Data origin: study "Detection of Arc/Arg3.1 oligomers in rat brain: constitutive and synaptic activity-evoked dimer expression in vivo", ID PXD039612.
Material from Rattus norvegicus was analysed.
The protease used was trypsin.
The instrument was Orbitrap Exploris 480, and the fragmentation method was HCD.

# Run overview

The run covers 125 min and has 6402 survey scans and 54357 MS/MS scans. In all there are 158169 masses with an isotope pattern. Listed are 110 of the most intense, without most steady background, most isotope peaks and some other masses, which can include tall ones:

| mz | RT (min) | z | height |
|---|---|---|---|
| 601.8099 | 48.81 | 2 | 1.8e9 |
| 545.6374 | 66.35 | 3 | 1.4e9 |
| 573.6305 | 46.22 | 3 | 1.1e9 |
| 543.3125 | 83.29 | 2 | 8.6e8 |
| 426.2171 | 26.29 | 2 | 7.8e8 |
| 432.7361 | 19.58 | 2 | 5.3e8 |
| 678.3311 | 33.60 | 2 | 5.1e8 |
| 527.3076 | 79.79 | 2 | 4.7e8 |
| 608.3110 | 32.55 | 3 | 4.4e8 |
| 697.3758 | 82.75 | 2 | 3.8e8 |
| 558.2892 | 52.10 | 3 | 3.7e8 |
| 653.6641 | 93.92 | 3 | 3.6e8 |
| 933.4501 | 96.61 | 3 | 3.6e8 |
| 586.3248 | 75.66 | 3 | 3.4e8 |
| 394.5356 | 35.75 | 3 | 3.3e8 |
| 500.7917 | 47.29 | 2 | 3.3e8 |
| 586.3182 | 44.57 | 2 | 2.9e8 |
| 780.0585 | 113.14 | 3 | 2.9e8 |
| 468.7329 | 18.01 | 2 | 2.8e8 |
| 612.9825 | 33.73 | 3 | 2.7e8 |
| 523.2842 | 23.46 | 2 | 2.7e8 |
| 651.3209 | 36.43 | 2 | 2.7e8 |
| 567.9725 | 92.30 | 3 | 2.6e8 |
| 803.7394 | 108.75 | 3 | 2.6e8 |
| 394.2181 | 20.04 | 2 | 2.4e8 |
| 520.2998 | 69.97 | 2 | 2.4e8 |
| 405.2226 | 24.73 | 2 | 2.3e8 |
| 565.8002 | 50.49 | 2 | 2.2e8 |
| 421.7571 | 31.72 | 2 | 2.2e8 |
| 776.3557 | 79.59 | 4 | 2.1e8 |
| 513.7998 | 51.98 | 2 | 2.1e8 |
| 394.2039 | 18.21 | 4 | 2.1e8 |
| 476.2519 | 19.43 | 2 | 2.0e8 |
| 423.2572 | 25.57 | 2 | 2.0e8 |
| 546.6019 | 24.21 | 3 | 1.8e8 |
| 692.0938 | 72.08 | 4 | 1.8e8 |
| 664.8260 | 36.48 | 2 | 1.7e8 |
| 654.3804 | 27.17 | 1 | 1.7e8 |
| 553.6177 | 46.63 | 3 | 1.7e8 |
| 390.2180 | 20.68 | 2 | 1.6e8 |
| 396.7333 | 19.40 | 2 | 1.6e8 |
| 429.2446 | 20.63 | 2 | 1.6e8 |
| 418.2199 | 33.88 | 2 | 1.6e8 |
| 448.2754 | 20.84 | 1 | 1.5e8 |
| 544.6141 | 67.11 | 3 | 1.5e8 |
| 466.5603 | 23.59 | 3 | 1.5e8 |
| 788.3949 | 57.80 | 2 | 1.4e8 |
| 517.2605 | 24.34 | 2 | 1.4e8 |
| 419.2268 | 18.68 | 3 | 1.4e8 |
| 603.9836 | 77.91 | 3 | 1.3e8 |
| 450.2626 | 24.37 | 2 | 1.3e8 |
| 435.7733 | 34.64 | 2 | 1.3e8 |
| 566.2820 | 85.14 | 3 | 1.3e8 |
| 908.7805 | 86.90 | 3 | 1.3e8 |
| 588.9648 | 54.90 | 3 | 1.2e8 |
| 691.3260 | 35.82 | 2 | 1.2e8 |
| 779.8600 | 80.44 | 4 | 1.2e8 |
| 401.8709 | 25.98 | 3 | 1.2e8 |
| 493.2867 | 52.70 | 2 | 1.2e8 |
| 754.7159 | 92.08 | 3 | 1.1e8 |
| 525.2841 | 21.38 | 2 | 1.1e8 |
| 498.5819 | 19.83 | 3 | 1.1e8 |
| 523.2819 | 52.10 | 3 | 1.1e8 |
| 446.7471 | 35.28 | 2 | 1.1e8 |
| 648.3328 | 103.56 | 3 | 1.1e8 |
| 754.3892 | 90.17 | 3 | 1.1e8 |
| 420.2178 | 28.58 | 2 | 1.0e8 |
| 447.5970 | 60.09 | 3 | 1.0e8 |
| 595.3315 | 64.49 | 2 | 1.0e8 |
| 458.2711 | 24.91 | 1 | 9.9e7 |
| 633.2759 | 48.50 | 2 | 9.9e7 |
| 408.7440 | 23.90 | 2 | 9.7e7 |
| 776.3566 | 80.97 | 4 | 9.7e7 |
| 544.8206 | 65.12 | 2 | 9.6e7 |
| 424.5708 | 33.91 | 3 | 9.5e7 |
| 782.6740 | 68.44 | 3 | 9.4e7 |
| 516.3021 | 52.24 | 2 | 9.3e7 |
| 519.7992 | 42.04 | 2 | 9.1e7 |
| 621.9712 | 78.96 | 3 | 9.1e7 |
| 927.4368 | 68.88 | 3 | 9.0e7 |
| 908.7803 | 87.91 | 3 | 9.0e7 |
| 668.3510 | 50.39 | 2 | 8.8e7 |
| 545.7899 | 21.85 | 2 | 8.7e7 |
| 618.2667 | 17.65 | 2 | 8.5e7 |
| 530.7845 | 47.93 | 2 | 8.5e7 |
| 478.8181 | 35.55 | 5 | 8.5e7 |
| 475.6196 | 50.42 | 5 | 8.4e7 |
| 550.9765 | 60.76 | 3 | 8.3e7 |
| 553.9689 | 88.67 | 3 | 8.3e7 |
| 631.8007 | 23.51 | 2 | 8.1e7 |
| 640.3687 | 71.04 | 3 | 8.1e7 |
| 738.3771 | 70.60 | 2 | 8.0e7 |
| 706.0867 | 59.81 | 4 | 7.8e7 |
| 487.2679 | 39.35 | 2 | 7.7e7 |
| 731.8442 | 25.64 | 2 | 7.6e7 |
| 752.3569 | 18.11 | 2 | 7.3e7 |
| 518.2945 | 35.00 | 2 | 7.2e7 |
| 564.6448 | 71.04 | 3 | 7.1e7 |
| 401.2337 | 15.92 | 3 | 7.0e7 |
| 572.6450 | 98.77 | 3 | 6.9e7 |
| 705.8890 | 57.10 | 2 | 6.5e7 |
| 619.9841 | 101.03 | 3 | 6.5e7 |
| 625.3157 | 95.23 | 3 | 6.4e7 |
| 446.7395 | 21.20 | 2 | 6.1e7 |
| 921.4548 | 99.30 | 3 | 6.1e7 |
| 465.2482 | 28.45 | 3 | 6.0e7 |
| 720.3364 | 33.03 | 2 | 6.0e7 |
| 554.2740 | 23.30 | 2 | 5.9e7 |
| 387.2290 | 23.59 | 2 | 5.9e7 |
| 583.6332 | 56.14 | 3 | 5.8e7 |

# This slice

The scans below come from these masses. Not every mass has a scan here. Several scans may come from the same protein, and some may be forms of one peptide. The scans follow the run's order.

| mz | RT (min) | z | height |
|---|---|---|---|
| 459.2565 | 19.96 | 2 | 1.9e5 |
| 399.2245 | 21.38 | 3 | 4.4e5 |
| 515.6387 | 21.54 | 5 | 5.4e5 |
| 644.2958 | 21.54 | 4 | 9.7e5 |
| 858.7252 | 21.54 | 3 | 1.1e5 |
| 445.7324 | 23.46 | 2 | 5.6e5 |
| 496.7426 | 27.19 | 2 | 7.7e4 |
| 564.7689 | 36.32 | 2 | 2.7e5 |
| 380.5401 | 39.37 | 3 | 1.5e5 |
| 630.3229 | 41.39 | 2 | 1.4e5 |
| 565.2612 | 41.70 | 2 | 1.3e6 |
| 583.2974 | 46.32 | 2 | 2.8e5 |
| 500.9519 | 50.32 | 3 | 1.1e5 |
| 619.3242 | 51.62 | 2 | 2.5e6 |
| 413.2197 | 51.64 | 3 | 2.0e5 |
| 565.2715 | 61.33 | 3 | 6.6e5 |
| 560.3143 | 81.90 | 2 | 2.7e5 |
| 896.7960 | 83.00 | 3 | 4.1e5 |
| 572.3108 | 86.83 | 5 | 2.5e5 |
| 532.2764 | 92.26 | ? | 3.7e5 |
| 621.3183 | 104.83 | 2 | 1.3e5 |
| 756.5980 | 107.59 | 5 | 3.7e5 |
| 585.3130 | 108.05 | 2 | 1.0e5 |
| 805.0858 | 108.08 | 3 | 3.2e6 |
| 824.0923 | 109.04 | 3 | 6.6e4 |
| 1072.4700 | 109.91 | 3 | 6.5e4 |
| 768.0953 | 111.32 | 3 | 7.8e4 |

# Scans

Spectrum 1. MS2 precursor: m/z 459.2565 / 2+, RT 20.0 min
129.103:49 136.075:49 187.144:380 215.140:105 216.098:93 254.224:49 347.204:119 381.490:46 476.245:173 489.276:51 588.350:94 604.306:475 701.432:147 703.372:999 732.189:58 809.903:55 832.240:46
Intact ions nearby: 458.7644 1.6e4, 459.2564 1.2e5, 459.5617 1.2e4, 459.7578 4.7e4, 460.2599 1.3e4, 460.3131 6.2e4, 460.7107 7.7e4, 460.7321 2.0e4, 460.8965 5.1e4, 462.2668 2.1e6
Best hit: TIVQEATR
Assignment confidence: 0.99
Fragment annotation:
y3	347.20
y4	476.25
y5	604.31
y6	703.37
b2	215.14
a2	187.14

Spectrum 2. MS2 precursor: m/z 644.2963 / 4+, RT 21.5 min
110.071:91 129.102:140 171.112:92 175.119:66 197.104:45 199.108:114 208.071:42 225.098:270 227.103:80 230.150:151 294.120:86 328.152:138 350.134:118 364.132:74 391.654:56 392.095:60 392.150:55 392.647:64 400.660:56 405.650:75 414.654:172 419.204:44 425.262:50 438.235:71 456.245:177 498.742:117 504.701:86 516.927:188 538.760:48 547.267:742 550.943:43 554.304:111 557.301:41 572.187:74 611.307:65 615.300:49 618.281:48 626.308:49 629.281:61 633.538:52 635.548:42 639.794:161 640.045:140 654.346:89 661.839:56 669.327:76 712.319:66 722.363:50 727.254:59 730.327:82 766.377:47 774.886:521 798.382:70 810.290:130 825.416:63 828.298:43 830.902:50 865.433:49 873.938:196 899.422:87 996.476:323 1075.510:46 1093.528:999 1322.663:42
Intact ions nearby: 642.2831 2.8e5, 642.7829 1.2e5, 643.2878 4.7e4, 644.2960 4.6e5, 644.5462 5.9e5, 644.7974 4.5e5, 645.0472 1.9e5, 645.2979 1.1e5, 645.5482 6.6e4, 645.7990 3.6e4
Best hit: SHS(ph)PTHTPTPETKPPTEDELHR
Assignment confidence: 0.99
Fragment annotation:
y1	175.12
y3	425.26
y4	554.30
y5	669.33
y6	798.38
y7	899.42
y8	996.48
y8++	498.74
y9	1093.53
y9++	547.27
y11	1322.66
y11++	661.84
y13++	774.89
y13+++	516.93
y14++	825.42
y15++	873.94
b2	225.10
b3	392.10
b6	727.25
b6++	364.13
b7	828.30
b7++	414.65
y9-H2O	1075.51
y9-NH3++	538.76
y13-NH3++	766.38
y15-NH3++	865.43
b3-H3PO4	294.12
b5-H2O	572.19
b6-H3PO4	629.28
b7-H3PO4	730.33
b7-H2O	810.29
b7-H2O++	405.65
b9-H2O++	504.70
a2	197.10
prec-H2O++++	639.79
prec-NH3++++	640.05
int(PT-CO)	171.11
int(PT)	199.11
int(PE)	227.10
int(TK)	230.15
int(TPE)	328.15
int(PETK)	456.25
int(PTPETK)	654.35
immonium H	110.07

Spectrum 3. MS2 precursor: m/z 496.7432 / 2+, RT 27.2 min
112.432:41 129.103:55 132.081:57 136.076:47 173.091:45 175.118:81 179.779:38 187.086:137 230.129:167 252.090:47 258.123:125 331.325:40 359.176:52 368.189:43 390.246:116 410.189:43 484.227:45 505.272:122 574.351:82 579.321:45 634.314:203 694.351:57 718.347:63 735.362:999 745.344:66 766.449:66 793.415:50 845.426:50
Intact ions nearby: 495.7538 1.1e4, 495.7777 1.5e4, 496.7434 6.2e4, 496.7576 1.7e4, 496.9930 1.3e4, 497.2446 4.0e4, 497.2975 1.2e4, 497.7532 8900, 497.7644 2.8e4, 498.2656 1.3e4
Best hit: AWTEDSKR
Assignment confidence: 0.99
Fragment annotation:
y1	175.12
y3	390.25
y4	505.27
y5	634.31
y6	735.36
y6++	368.19
b2	258.12
a2	230.13

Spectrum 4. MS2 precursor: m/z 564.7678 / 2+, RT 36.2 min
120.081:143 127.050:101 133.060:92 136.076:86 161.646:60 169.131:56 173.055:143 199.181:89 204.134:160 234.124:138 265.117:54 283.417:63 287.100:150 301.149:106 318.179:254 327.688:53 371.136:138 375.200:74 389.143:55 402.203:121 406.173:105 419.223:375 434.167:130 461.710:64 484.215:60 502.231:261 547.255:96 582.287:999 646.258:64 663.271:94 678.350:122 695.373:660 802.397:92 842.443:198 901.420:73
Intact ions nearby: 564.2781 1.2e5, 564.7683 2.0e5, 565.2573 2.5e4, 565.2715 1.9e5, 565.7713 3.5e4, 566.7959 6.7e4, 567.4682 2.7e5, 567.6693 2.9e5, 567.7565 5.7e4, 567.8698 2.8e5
Best hit: GDNFLYTNGK
Assignment confidence: 0.99
Fragment annotation:
y2	204.13
y3	318.18
y4	419.22
y5	582.29
y6	695.37
y7	842.44
b2	173.06
b3	287.10
b4	434.17
b5	547.26
y3-NH3	301.15
y4-NH3	402.20
y6-NH3	678.35
a4	406.17
int(YT)	265.12
int(NFL)	375.20
immonium F	120.08
immonium Y	136.08

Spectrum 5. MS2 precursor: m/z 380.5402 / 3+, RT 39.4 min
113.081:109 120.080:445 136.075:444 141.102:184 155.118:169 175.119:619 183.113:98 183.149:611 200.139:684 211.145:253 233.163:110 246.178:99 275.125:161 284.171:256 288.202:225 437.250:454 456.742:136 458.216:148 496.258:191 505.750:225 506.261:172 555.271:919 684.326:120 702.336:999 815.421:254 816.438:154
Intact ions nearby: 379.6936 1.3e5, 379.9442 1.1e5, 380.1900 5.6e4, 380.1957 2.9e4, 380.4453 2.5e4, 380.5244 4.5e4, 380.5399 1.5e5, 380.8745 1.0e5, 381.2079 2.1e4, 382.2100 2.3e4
Best hit: NIPIFPC(pam)HK
Assignment confidence: 0.90
Fragment annotation:
y2	284.17
y3	458.22
y4	555.27
y5	702.34
y6	815.42
y7++	456.74
a2	200.14
int(IP-CO)	183.15
int(IP)	211.15
immonium F	120.08

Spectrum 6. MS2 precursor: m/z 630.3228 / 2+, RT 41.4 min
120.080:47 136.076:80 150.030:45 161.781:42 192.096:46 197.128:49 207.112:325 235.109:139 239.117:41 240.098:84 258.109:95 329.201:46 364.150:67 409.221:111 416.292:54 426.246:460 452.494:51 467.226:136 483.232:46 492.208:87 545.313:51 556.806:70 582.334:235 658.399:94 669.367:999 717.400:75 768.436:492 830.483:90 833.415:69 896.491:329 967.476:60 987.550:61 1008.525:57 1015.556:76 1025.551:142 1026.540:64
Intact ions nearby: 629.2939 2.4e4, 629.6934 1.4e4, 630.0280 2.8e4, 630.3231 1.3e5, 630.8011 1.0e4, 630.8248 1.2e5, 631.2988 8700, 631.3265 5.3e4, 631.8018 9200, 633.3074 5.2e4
Best hit: SFEQVSGVPGPR
Assignment confidence: 0.99
Fragment annotation:
y4	426.25
y6	582.33
y7	669.37
y8	768.44
y9	896.49
b2	235.11
b3	364.15
b4	492.21
y4-NH3	409.22
a2	207.11
int(VP)	197.13
int(EQ-H2O)	240.10
int(EQ)	258.11
immonium F	120.08

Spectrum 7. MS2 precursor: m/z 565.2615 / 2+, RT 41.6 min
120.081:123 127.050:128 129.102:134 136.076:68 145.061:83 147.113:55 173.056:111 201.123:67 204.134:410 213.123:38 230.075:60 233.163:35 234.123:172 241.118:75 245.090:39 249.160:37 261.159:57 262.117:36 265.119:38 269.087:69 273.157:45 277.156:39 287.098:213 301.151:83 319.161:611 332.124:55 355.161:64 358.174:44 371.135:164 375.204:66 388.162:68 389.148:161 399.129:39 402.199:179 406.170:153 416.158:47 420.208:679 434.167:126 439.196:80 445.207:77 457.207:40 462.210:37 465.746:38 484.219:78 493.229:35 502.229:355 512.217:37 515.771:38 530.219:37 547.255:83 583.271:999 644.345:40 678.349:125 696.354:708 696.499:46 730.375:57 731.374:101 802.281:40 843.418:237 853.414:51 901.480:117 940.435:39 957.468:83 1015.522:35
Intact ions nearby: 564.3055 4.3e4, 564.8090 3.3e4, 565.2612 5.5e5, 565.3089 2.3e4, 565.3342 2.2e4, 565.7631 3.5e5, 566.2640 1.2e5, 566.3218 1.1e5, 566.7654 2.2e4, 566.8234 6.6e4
Relative to scan 4, the neutral mass is about 0.99 Da heavier. The peaks in common include scan 4's b2, b3, b4, b5 and y2. Moved by the same mass: that scan's y3 to 319.16, y4 to 420.21, y5 to 583.27, y6 to 696.35, y7 to 843.42.
Best hit: GDNFLYTN(deam)GK
Assignment confidence: 0.99
Fragment annotation:
y1	147.11
y2	204.13
y3	319.16
y4	420.21
y5	583.27
y6	696.35
y7	843.42
y8	957.47
b2	173.06
b3	287.10
b4	434.17
b5	547.26
y1-H2O	129.10
y3-H2O	301.15
y4-H2O	402.20
y6-H2O	678.35
y8-NH3	940.44
b3-H2O	269.09
b4-H2O	416.16
b5-NH3	530.22
a2	145.06
a4	406.17
int(DN)	230.08
int(FL-CO)	233.16
int(NF-CO)	234.12
int(LY-CO)	249.16
int(FL)	261.16
int(NF)	262.12
int(YT)	265.12
int(LY)	277.16
int(NFL)	375.20
int(LYTN(deam))	493.23
immonium F	120.08
immonium Y	136.08

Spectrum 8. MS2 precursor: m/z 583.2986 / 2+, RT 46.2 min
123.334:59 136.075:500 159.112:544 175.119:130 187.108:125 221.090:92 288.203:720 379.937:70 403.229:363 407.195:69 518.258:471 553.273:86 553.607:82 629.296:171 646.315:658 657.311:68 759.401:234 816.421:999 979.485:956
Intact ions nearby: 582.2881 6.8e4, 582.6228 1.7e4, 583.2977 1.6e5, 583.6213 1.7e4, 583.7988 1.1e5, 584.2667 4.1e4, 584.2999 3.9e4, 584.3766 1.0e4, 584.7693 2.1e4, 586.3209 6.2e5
Best hit: SVYGLQN(deam)DIR
Assignment confidence: 0.99
Fragment annotation:
y1	175.12
y2	288.20
y3	403.23
y4	518.26
y5	646.32
y6	759.40
y7	816.42
y8	979.49
b2	187.11
b4	407.20
a2	159.11
int(YG)	221.09
immonium Y	136.08

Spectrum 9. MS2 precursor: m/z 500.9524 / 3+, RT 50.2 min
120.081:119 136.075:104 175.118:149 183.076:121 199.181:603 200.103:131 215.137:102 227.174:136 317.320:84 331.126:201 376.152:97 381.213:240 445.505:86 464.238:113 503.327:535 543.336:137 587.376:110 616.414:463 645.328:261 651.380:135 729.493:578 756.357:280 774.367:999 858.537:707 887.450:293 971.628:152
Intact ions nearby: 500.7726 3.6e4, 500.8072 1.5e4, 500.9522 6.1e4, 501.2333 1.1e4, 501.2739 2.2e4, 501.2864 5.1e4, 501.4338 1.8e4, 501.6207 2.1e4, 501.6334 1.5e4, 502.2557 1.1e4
Best hit: AQSENLELLSLKR
Assignment confidence: 0.99
Fragment annotation:
y1	175.12
y4	503.33
y5	616.41
y6	729.49
y7	858.54
y8	971.63
y9++	543.34
y11++	651.38
b2	200.10
b2-NH3	183.08
int(LL-CO)	199.18
int(LL)	227.17
int(SEN)	331.13

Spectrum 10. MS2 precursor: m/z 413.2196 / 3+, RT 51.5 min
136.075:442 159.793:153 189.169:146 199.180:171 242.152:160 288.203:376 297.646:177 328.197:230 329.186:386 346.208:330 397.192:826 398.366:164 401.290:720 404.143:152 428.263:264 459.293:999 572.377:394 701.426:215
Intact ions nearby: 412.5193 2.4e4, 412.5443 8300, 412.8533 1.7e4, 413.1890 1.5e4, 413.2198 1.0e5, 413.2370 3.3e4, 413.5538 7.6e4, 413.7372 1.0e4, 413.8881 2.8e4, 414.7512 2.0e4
Best hit: SSAYQELLQAK
Assignment confidence: 0.90
Fragment annotation:
y3	346.21
y4	459.29
y5	572.38
y6	701.43
y3-H2O	328.20
y3-NH3	329.19
int(LQ)	242.15
immonium Y	136.08

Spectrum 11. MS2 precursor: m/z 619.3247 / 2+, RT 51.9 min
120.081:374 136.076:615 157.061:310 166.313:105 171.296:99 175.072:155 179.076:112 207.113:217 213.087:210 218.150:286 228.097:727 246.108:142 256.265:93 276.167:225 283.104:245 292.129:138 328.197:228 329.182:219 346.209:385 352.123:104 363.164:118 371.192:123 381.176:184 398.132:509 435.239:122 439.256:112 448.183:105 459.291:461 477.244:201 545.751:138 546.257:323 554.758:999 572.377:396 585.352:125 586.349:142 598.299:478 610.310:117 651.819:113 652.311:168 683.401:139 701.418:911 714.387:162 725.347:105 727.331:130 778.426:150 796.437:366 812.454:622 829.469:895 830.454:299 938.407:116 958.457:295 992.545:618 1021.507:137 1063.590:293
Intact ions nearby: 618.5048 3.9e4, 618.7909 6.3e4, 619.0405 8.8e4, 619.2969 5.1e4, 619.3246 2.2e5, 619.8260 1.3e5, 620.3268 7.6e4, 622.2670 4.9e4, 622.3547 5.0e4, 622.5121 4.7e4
The same neutral mass as scan 10, in a different charge state and at about the same time. Recurring here: scan 10's y3, y4, y5 and y6.
Best hit: SSAYQELLQAK
Assignment confidence: 0.99
Fragment annotation:
y2	218.15
y3	346.21
y4	459.29
y5	572.38
y6	701.42
y7	829.47
y8	992.55
y9	1063.59
b2	175.07
b3	246.11
y3-H2O	328.20
y3-NH3	329.18
y6-H2O	683.40
y7-NH3	812.45
b2-H2O	157.06
b3-H2O	228.10
prec-H2O++	610.31
int(YQ)	292.13
int(AYQ)	363.16
int(QEL)	371.19
immonium Y	136.08

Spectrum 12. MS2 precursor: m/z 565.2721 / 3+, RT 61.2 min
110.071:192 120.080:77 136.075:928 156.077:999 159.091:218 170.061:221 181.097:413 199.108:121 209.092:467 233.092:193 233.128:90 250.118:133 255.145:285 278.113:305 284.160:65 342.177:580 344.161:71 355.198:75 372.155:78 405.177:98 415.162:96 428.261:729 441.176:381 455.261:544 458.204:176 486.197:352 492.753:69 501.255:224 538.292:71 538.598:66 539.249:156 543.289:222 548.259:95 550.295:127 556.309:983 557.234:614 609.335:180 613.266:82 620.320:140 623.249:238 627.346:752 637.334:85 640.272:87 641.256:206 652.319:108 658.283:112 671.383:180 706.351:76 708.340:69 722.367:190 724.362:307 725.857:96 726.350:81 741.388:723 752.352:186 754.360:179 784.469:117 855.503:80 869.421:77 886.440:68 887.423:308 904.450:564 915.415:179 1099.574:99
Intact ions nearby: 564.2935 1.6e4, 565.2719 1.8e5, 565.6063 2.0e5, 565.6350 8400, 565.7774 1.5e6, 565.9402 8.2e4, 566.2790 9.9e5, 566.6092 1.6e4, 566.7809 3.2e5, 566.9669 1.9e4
Best hit: WGFGM(ox)DEALKDPVGR
Assignment confidence: 0.90
Fragment annotation:
y4	428.26
y5	543.29
y6	671.38
y7	784.47
y8	855.50
y10	1099.57
y10++	550.30
y12++	652.32
y13++	725.86
y14++	754.36
y12-CH4SO++	620.32
y14-CH4SO++	722.37
immonium F	120.08
immonium W	159.09

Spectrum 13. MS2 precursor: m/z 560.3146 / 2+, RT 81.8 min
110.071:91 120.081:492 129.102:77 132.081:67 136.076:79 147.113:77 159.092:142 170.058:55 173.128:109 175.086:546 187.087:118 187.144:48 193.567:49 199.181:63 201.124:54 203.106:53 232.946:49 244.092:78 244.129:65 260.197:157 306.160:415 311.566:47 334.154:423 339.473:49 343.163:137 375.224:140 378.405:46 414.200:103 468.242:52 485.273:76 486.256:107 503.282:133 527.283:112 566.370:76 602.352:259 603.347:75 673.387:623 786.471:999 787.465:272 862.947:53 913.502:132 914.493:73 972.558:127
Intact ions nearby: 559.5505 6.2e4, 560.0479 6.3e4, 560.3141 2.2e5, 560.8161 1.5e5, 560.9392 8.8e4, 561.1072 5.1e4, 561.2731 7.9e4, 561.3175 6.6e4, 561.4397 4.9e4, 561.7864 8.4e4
Best hit: FWLAVQDLK
Assignment confidence: 0.99
Fragment annotation:
y1	147.11
y2	260.20
y3	375.22
y4	503.28
y5	602.35
y6	673.39
y7	786.47
y8	972.56
b2	334.15
y1-H2O	129.10
y4-H2O	485.27
y4-NH3	486.26
a2	306.16
int(QD)	244.09
int(VQD)	343.16
int(AVQD)	414.20
immonium F	120.08
immonium W	159.09

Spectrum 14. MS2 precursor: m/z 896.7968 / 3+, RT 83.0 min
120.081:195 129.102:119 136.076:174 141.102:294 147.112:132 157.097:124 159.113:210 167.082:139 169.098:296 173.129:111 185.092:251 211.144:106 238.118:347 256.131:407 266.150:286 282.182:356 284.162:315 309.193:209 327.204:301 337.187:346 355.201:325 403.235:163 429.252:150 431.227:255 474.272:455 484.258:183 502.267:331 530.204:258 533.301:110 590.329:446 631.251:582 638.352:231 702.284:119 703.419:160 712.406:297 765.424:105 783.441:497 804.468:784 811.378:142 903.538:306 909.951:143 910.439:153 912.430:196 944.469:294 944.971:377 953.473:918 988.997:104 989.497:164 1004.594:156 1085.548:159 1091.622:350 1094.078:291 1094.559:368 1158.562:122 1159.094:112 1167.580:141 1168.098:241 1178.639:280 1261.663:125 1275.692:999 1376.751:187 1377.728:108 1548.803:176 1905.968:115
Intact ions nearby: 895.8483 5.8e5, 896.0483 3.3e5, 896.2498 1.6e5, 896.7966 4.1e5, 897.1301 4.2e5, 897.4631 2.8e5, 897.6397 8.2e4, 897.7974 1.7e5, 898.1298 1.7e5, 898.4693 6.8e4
Best hit: not identified

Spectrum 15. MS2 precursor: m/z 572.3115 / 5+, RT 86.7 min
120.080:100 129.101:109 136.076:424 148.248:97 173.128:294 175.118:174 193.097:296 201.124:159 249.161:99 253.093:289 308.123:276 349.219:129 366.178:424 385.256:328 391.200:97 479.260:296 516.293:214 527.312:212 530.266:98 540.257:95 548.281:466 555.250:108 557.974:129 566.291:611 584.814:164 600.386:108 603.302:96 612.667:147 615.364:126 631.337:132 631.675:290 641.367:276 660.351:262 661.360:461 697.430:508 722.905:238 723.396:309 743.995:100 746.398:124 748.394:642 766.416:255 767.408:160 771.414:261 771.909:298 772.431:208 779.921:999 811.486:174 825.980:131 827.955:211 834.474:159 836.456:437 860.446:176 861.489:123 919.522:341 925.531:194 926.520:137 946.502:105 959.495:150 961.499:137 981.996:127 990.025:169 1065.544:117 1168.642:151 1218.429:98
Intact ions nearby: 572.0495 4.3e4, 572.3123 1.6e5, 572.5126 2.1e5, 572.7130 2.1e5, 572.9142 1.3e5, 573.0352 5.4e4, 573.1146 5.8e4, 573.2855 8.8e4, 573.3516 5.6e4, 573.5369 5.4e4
Best hit: DHLLSISLSGYINYLDKNNPSKPLR
Assignment confidence: 0.99
Fragment annotation:
y1	175.12
y3	385.26
y5	600.39
y6	697.43
y6++	349.22
y7	811.49
y8	925.53
y9++	527.31
y10	1168.64
y10++	584.81
y11++	641.37
y12++	722.91
y13++	779.92
y14++	836.46
y14+++	557.97
y16++	946.50
y16+++	631.34
y17++	990.03
y17+++	660.35
b2	253.09
b3	366.18
b4	479.26
b5	566.29
b7	766.42
y13-NH3++	771.41
y14-NH3++	827.96
b5-H2O	548.28
b6-H2O	661.36
b7-H2O	748.39
b8-H2O	861.49
int(LS-CO)	173.13
int(LS)	201.12
int(SGY)	308.12
int(YIN)	391.20
immonium Y	136.08
y16+++ iso1	631.68
y13-NH3++ iso1	771.91

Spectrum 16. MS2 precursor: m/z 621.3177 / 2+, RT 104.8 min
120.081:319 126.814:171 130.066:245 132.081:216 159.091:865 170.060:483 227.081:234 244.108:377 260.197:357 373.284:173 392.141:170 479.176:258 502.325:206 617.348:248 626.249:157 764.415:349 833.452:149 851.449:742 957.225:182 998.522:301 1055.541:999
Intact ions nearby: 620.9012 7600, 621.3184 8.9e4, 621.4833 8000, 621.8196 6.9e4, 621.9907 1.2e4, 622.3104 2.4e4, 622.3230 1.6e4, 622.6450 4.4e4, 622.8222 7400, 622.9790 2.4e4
Best hit: WGFSFDEILK
Assignment confidence: 0.90
Fragment annotation:
y2	260.20
y3	373.28
y4	502.33
y5	617.35
y6	764.42
y7	851.45
y8	998.52
y9	1055.54
b2	244.11
y7-H2O	833.45
int(SFDE)	479.18
immonium F	120.08
immonium W	159.09

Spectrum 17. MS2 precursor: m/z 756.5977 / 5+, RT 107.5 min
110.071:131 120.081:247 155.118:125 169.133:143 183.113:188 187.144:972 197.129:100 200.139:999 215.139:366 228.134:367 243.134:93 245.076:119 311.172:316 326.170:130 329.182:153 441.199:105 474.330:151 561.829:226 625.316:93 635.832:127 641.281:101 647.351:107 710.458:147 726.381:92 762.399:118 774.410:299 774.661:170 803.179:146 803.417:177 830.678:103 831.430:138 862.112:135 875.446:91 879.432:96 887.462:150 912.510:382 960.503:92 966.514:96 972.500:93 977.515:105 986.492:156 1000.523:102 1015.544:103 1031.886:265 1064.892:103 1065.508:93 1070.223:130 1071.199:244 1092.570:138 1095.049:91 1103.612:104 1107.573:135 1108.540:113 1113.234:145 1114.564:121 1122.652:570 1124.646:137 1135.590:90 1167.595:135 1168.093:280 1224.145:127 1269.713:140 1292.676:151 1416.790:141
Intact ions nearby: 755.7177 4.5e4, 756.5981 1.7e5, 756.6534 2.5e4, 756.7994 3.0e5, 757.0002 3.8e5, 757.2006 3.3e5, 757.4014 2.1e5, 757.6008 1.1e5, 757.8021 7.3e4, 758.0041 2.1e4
Best hit: NLTIEDPVEALHLGTLM(ox)AAHGYFFPISDHVLTLK
Assignment confidence: 0.90
Fragment annotation:
y4	474.33
y6	710.46
y8	912.51
y10	1122.65
y10++	561.83
y11	1269.71
y12	1416.79
y15++	887.46
y21++	1167.60
y22++	1224.15
y23++	1292.68
y23+++	862.11
y26+++	966.51
y28+++	1031.89
y29+++	1070.22
y30+++	1113.23
b2	228.13
b3	329.18
b3-H2O	311.17
b10-NH3	1065.51
a2	200.14
int(PV-CO)	169.13
int(LT-CO)	187.14
int(PV)	197.13
int(LT)	215.14
int(IE)	243.13
int(ED)	245.08
int(PVE)	326.17
int(EDPV)	441.20
int(PVEALH)	647.35
immonium H	110.07
immonium F	120.08
y21++ iso1	1168.09

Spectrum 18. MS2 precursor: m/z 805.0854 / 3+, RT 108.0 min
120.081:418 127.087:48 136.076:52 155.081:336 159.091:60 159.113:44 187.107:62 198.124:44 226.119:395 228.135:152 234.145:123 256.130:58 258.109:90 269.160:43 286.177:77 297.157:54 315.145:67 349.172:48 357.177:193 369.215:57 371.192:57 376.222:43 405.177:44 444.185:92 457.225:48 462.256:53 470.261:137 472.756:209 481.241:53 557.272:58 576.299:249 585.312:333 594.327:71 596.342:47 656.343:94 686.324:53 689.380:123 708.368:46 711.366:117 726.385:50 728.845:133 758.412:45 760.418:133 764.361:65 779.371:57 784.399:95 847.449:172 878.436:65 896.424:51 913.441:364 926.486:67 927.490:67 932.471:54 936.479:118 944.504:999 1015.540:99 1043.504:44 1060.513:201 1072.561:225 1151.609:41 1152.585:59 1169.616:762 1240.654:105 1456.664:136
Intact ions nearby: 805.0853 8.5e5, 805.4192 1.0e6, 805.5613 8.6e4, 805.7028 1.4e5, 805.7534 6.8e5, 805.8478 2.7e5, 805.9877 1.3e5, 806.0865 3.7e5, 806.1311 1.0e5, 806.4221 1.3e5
Best hit: VQEIWQEFLAPGAPSAINLDSK
Assignment confidence: 0.99
Fragment annotation:
y2	234.15
y3	349.17
y4	462.26
y5	576.30
y6	689.38
y7	760.42
y8	847.45
y9	944.50
y9++	472.76
y10	1015.54
y11	1072.56
y12	1169.62
y12++	585.31
y13	1240.65
b2	228.14
b3	357.18
b4	470.26
b5	656.34
b6	784.40
b7	913.44
b8	1060.51
y9-H2O	926.49
y12-H2O	1151.61
y12-NH3	1152.59
int(PG-CO)	127.09
int(PG)	155.08
int(APG)	226.12
int(APS)	256.13
int(QE)	258.11
int(APGA)	297.16
int(WQ)	315.15
int(PSAI)	369.22
int(QEI)	371.19
int(QEF)	405.18
int(WQE)	444.19
int(PGAPSA)	481.24
int(QEIW)	557.27
int(PSAINL)	596.34
immonium F	120.08
immonium W	159.09
y9-H2O iso1	927.49

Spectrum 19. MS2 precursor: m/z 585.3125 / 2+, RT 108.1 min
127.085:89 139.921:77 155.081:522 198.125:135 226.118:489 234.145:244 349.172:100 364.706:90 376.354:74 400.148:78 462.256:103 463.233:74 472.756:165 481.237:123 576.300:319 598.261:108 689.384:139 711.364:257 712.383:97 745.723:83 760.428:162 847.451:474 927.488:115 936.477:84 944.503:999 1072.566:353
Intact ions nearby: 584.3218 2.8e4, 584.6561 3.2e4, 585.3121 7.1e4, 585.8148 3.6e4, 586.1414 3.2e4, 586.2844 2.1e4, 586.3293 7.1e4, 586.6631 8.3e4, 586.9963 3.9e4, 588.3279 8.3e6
Against scan 18, the neutral mass is about 1243.62 Da lighter. The two peak together, so the shorter may have broken off the longer in the ion source. The peaks in common include that scan's y4, y5, y6, y7, y8, y9, y9++ and y11.
Best hit: PGAPSAINLDSK
Assignment confidence: 0.99
Fragment annotation:
y2	234.15
y3	349.17
y4	462.26
y5	576.30
y6	689.38
y7	760.43
y8	847.45
y9	944.50
y9++	472.76
y11	1072.57
b2	155.08
b3	226.12
b6	481.24
b10	936.48
y9-NH3	927.49
b6-H2O	463.23
a2	127.09
a3	198.13

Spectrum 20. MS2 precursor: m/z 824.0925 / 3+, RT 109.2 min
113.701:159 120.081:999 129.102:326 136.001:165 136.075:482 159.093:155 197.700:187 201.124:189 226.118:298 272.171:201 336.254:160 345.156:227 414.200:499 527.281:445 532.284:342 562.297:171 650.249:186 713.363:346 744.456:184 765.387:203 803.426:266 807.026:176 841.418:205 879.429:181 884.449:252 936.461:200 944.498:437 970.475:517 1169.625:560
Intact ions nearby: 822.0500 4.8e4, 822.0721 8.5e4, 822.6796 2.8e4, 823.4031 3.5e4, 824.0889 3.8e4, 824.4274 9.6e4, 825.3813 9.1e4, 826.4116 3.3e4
Best hit: (cam)-VQEIWQEFLAPGAPSAINLDSK
Assignment confidence: 0.40
Not ruled out: something else (confidence 0.60)
Fragment annotation:
y9	944.50
y12	1169.63
b3	414.20
b4	527.28
b5	713.36
b6	841.42
b7	970.48
a1	129.10
int(APG)	226.12
immonium F	120.08
immonium W	159.09

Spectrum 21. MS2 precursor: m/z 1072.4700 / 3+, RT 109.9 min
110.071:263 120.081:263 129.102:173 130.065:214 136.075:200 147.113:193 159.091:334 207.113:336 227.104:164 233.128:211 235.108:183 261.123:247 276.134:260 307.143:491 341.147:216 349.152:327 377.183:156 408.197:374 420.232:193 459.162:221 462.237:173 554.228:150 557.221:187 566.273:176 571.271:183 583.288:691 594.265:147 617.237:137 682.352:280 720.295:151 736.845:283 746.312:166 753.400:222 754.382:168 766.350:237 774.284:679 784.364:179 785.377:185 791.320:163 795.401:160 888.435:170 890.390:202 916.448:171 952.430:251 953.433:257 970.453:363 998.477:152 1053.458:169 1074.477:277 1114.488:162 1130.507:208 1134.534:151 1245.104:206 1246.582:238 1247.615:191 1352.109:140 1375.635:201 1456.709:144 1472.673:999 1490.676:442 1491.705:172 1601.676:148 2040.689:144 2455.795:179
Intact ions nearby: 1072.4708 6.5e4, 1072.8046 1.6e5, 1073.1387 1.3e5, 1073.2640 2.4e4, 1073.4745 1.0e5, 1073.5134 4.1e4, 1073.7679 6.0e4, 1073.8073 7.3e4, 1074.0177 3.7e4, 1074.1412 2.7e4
Best hit: FQTPYFWPSNC(cam)WEPENTDYAVYLC(cam)K
Assignment confidence: 0.99
Fragment annotation:
y1	147.11
y2	307.14
y3	420.23
y4	583.29
y5	682.35
y6	753.40
y7	916.45
y10	1246.58
y11	1375.64
y12	1472.67
y12++	736.85
b2	276.13
b3	377.18
b6	784.36
b7	970.45
y1-H2O	129.10
y4-NH3	566.27
y18-H2O++	1114.49
b6-H2O	766.35
b7-H2O	952.43
b7-NH3	953.43
int(YA-CO)	207.11
int(EP)	227.10
int(PY-CO)	233.13
int(YA)	235.11
int(PY)	261.12
int(PEN)	341.15
int(PSNC(cam))	459.16
int(PENTD)	557.22
int(PSNC(cam)WE)	774.28
immonium F	120.08
immonium Y	136.08
immonium W	159.09

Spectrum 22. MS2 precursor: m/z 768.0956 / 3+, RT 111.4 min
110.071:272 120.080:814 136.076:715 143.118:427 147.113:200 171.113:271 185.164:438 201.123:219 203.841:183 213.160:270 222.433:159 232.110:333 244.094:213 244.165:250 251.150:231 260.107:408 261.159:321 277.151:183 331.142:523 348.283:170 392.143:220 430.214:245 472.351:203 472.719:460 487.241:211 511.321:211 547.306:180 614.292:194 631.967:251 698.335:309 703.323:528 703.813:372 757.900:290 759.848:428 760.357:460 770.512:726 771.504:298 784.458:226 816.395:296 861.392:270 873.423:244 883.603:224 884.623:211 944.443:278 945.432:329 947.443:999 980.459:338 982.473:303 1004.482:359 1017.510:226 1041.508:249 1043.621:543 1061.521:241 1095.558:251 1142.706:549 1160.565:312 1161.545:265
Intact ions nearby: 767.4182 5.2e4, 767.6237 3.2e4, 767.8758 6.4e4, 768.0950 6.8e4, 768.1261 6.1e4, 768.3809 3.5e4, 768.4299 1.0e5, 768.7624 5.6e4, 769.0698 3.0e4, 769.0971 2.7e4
Best hit: C(cam)VAVGPGGYTVVVC(cam)IGQIVLLK
Assignment confidence: 0.99
Fragment annotation:
y1	147.11
y4	472.35
y7	770.51
y8	883.60
y9	1043.62
y10	1142.71
b2	260.11
b3	331.14
b4	430.21
b5	487.24
b8	698.34
b9	861.39
b11	1061.52
b12	1160.57
b10-H2O	944.44
a2	232.11
immonium Y	136.08

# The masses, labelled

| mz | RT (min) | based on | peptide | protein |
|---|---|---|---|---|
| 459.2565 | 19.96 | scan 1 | TIVQEATR | Aldh4a1 |
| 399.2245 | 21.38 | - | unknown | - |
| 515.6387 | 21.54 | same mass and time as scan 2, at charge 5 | SHS(ph)PTHTPTPETKPPTEDELHR | Rgs7 |
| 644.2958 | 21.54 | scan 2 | SHS(ph)PTHTPTPETKPPTEDELHR | Rgs7 |
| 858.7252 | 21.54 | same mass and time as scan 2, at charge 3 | SHS(ph)PTHTPTPETKPPTEDELHR | Rgs7 |
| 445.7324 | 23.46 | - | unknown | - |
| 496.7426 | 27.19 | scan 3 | AWTEDSKR | Wdr1 |
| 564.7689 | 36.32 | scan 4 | GDNFLYTNGK | Wdr1 |
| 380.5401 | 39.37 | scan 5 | NIPIFPC(pam)HK | Rgs7 |
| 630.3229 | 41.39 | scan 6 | SFEQVSGVPGPR | Hycc1 |
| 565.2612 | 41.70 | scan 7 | GDNFLYTN(deam)GK | Wdr1 |
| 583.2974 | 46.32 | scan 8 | SVYGLQN(deam)DIR | Rgs7 |
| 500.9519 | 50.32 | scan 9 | AQSENLELLSLKR | Hycc1 |
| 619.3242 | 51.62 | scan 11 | SSAYQELLQAK | Rgs7 |
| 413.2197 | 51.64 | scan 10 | SSAYQELLQAK | Rgs7 |
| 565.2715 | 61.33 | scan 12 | WGFGM(ox)DEALKDPVGR | Rgs7 |
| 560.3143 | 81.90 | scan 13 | FWLAVQDLK | a variant or close relative of Rgs7 |
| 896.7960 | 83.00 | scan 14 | unknown | - |
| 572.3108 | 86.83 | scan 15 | DHLLSISLSGYINYLDKNNPSKPLR | Wdr1 |
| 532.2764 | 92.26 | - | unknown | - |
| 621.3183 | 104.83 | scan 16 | WGFSFDEILK | a variant or close relative of Rgs7 |
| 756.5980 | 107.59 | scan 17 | NLTIEDPVEALHLGTLM(ox)AAHGYFFPISDHVLTLK | Rgs7 |
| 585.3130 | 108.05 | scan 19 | PGAPSAINLDSK | Rgs7 |
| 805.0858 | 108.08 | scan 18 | VQEIWQEFLAPGAPSAINLDSK | Rgs7 |
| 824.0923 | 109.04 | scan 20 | (cam)-VQEIWQEFLAPGAPSAINLDSK (only a guess) | Rgs7, if the peptide is right |
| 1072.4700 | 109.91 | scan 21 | FQTPYFWPSNC(cam)WEPENTDYAVYLC(cam)K | Rgs7 |
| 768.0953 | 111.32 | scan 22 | C(cam)VAVGPGGYTVVVC(cam)IGQIVLLK | Wdr1 |

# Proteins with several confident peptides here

- Scans 2, 5, 8, 10, 11, 12, 13, 16, 17, 18, 19 and 21: 11 peptides of Regulator of G-protein signaling 7 (Rgs7, P49803) or of its close relatives. Scan 20 may belong here too.
- Scans 3, 4, 7, 15 and 22: 4 peptides of WD repeat-containing protein 1 (Wdr1, Q5RKI0). These scans cover residues 29-38, 109-116, 290-314 and 412-433 of its 606 residues.
- Scans 6 and 9: 2 peptides of Hyccin PI4KA lipid kinase complex subunit 1 (Hycc1, A0ABK0M1U5). These scans cover residues 400-412 and 440-451 of its 508 residues.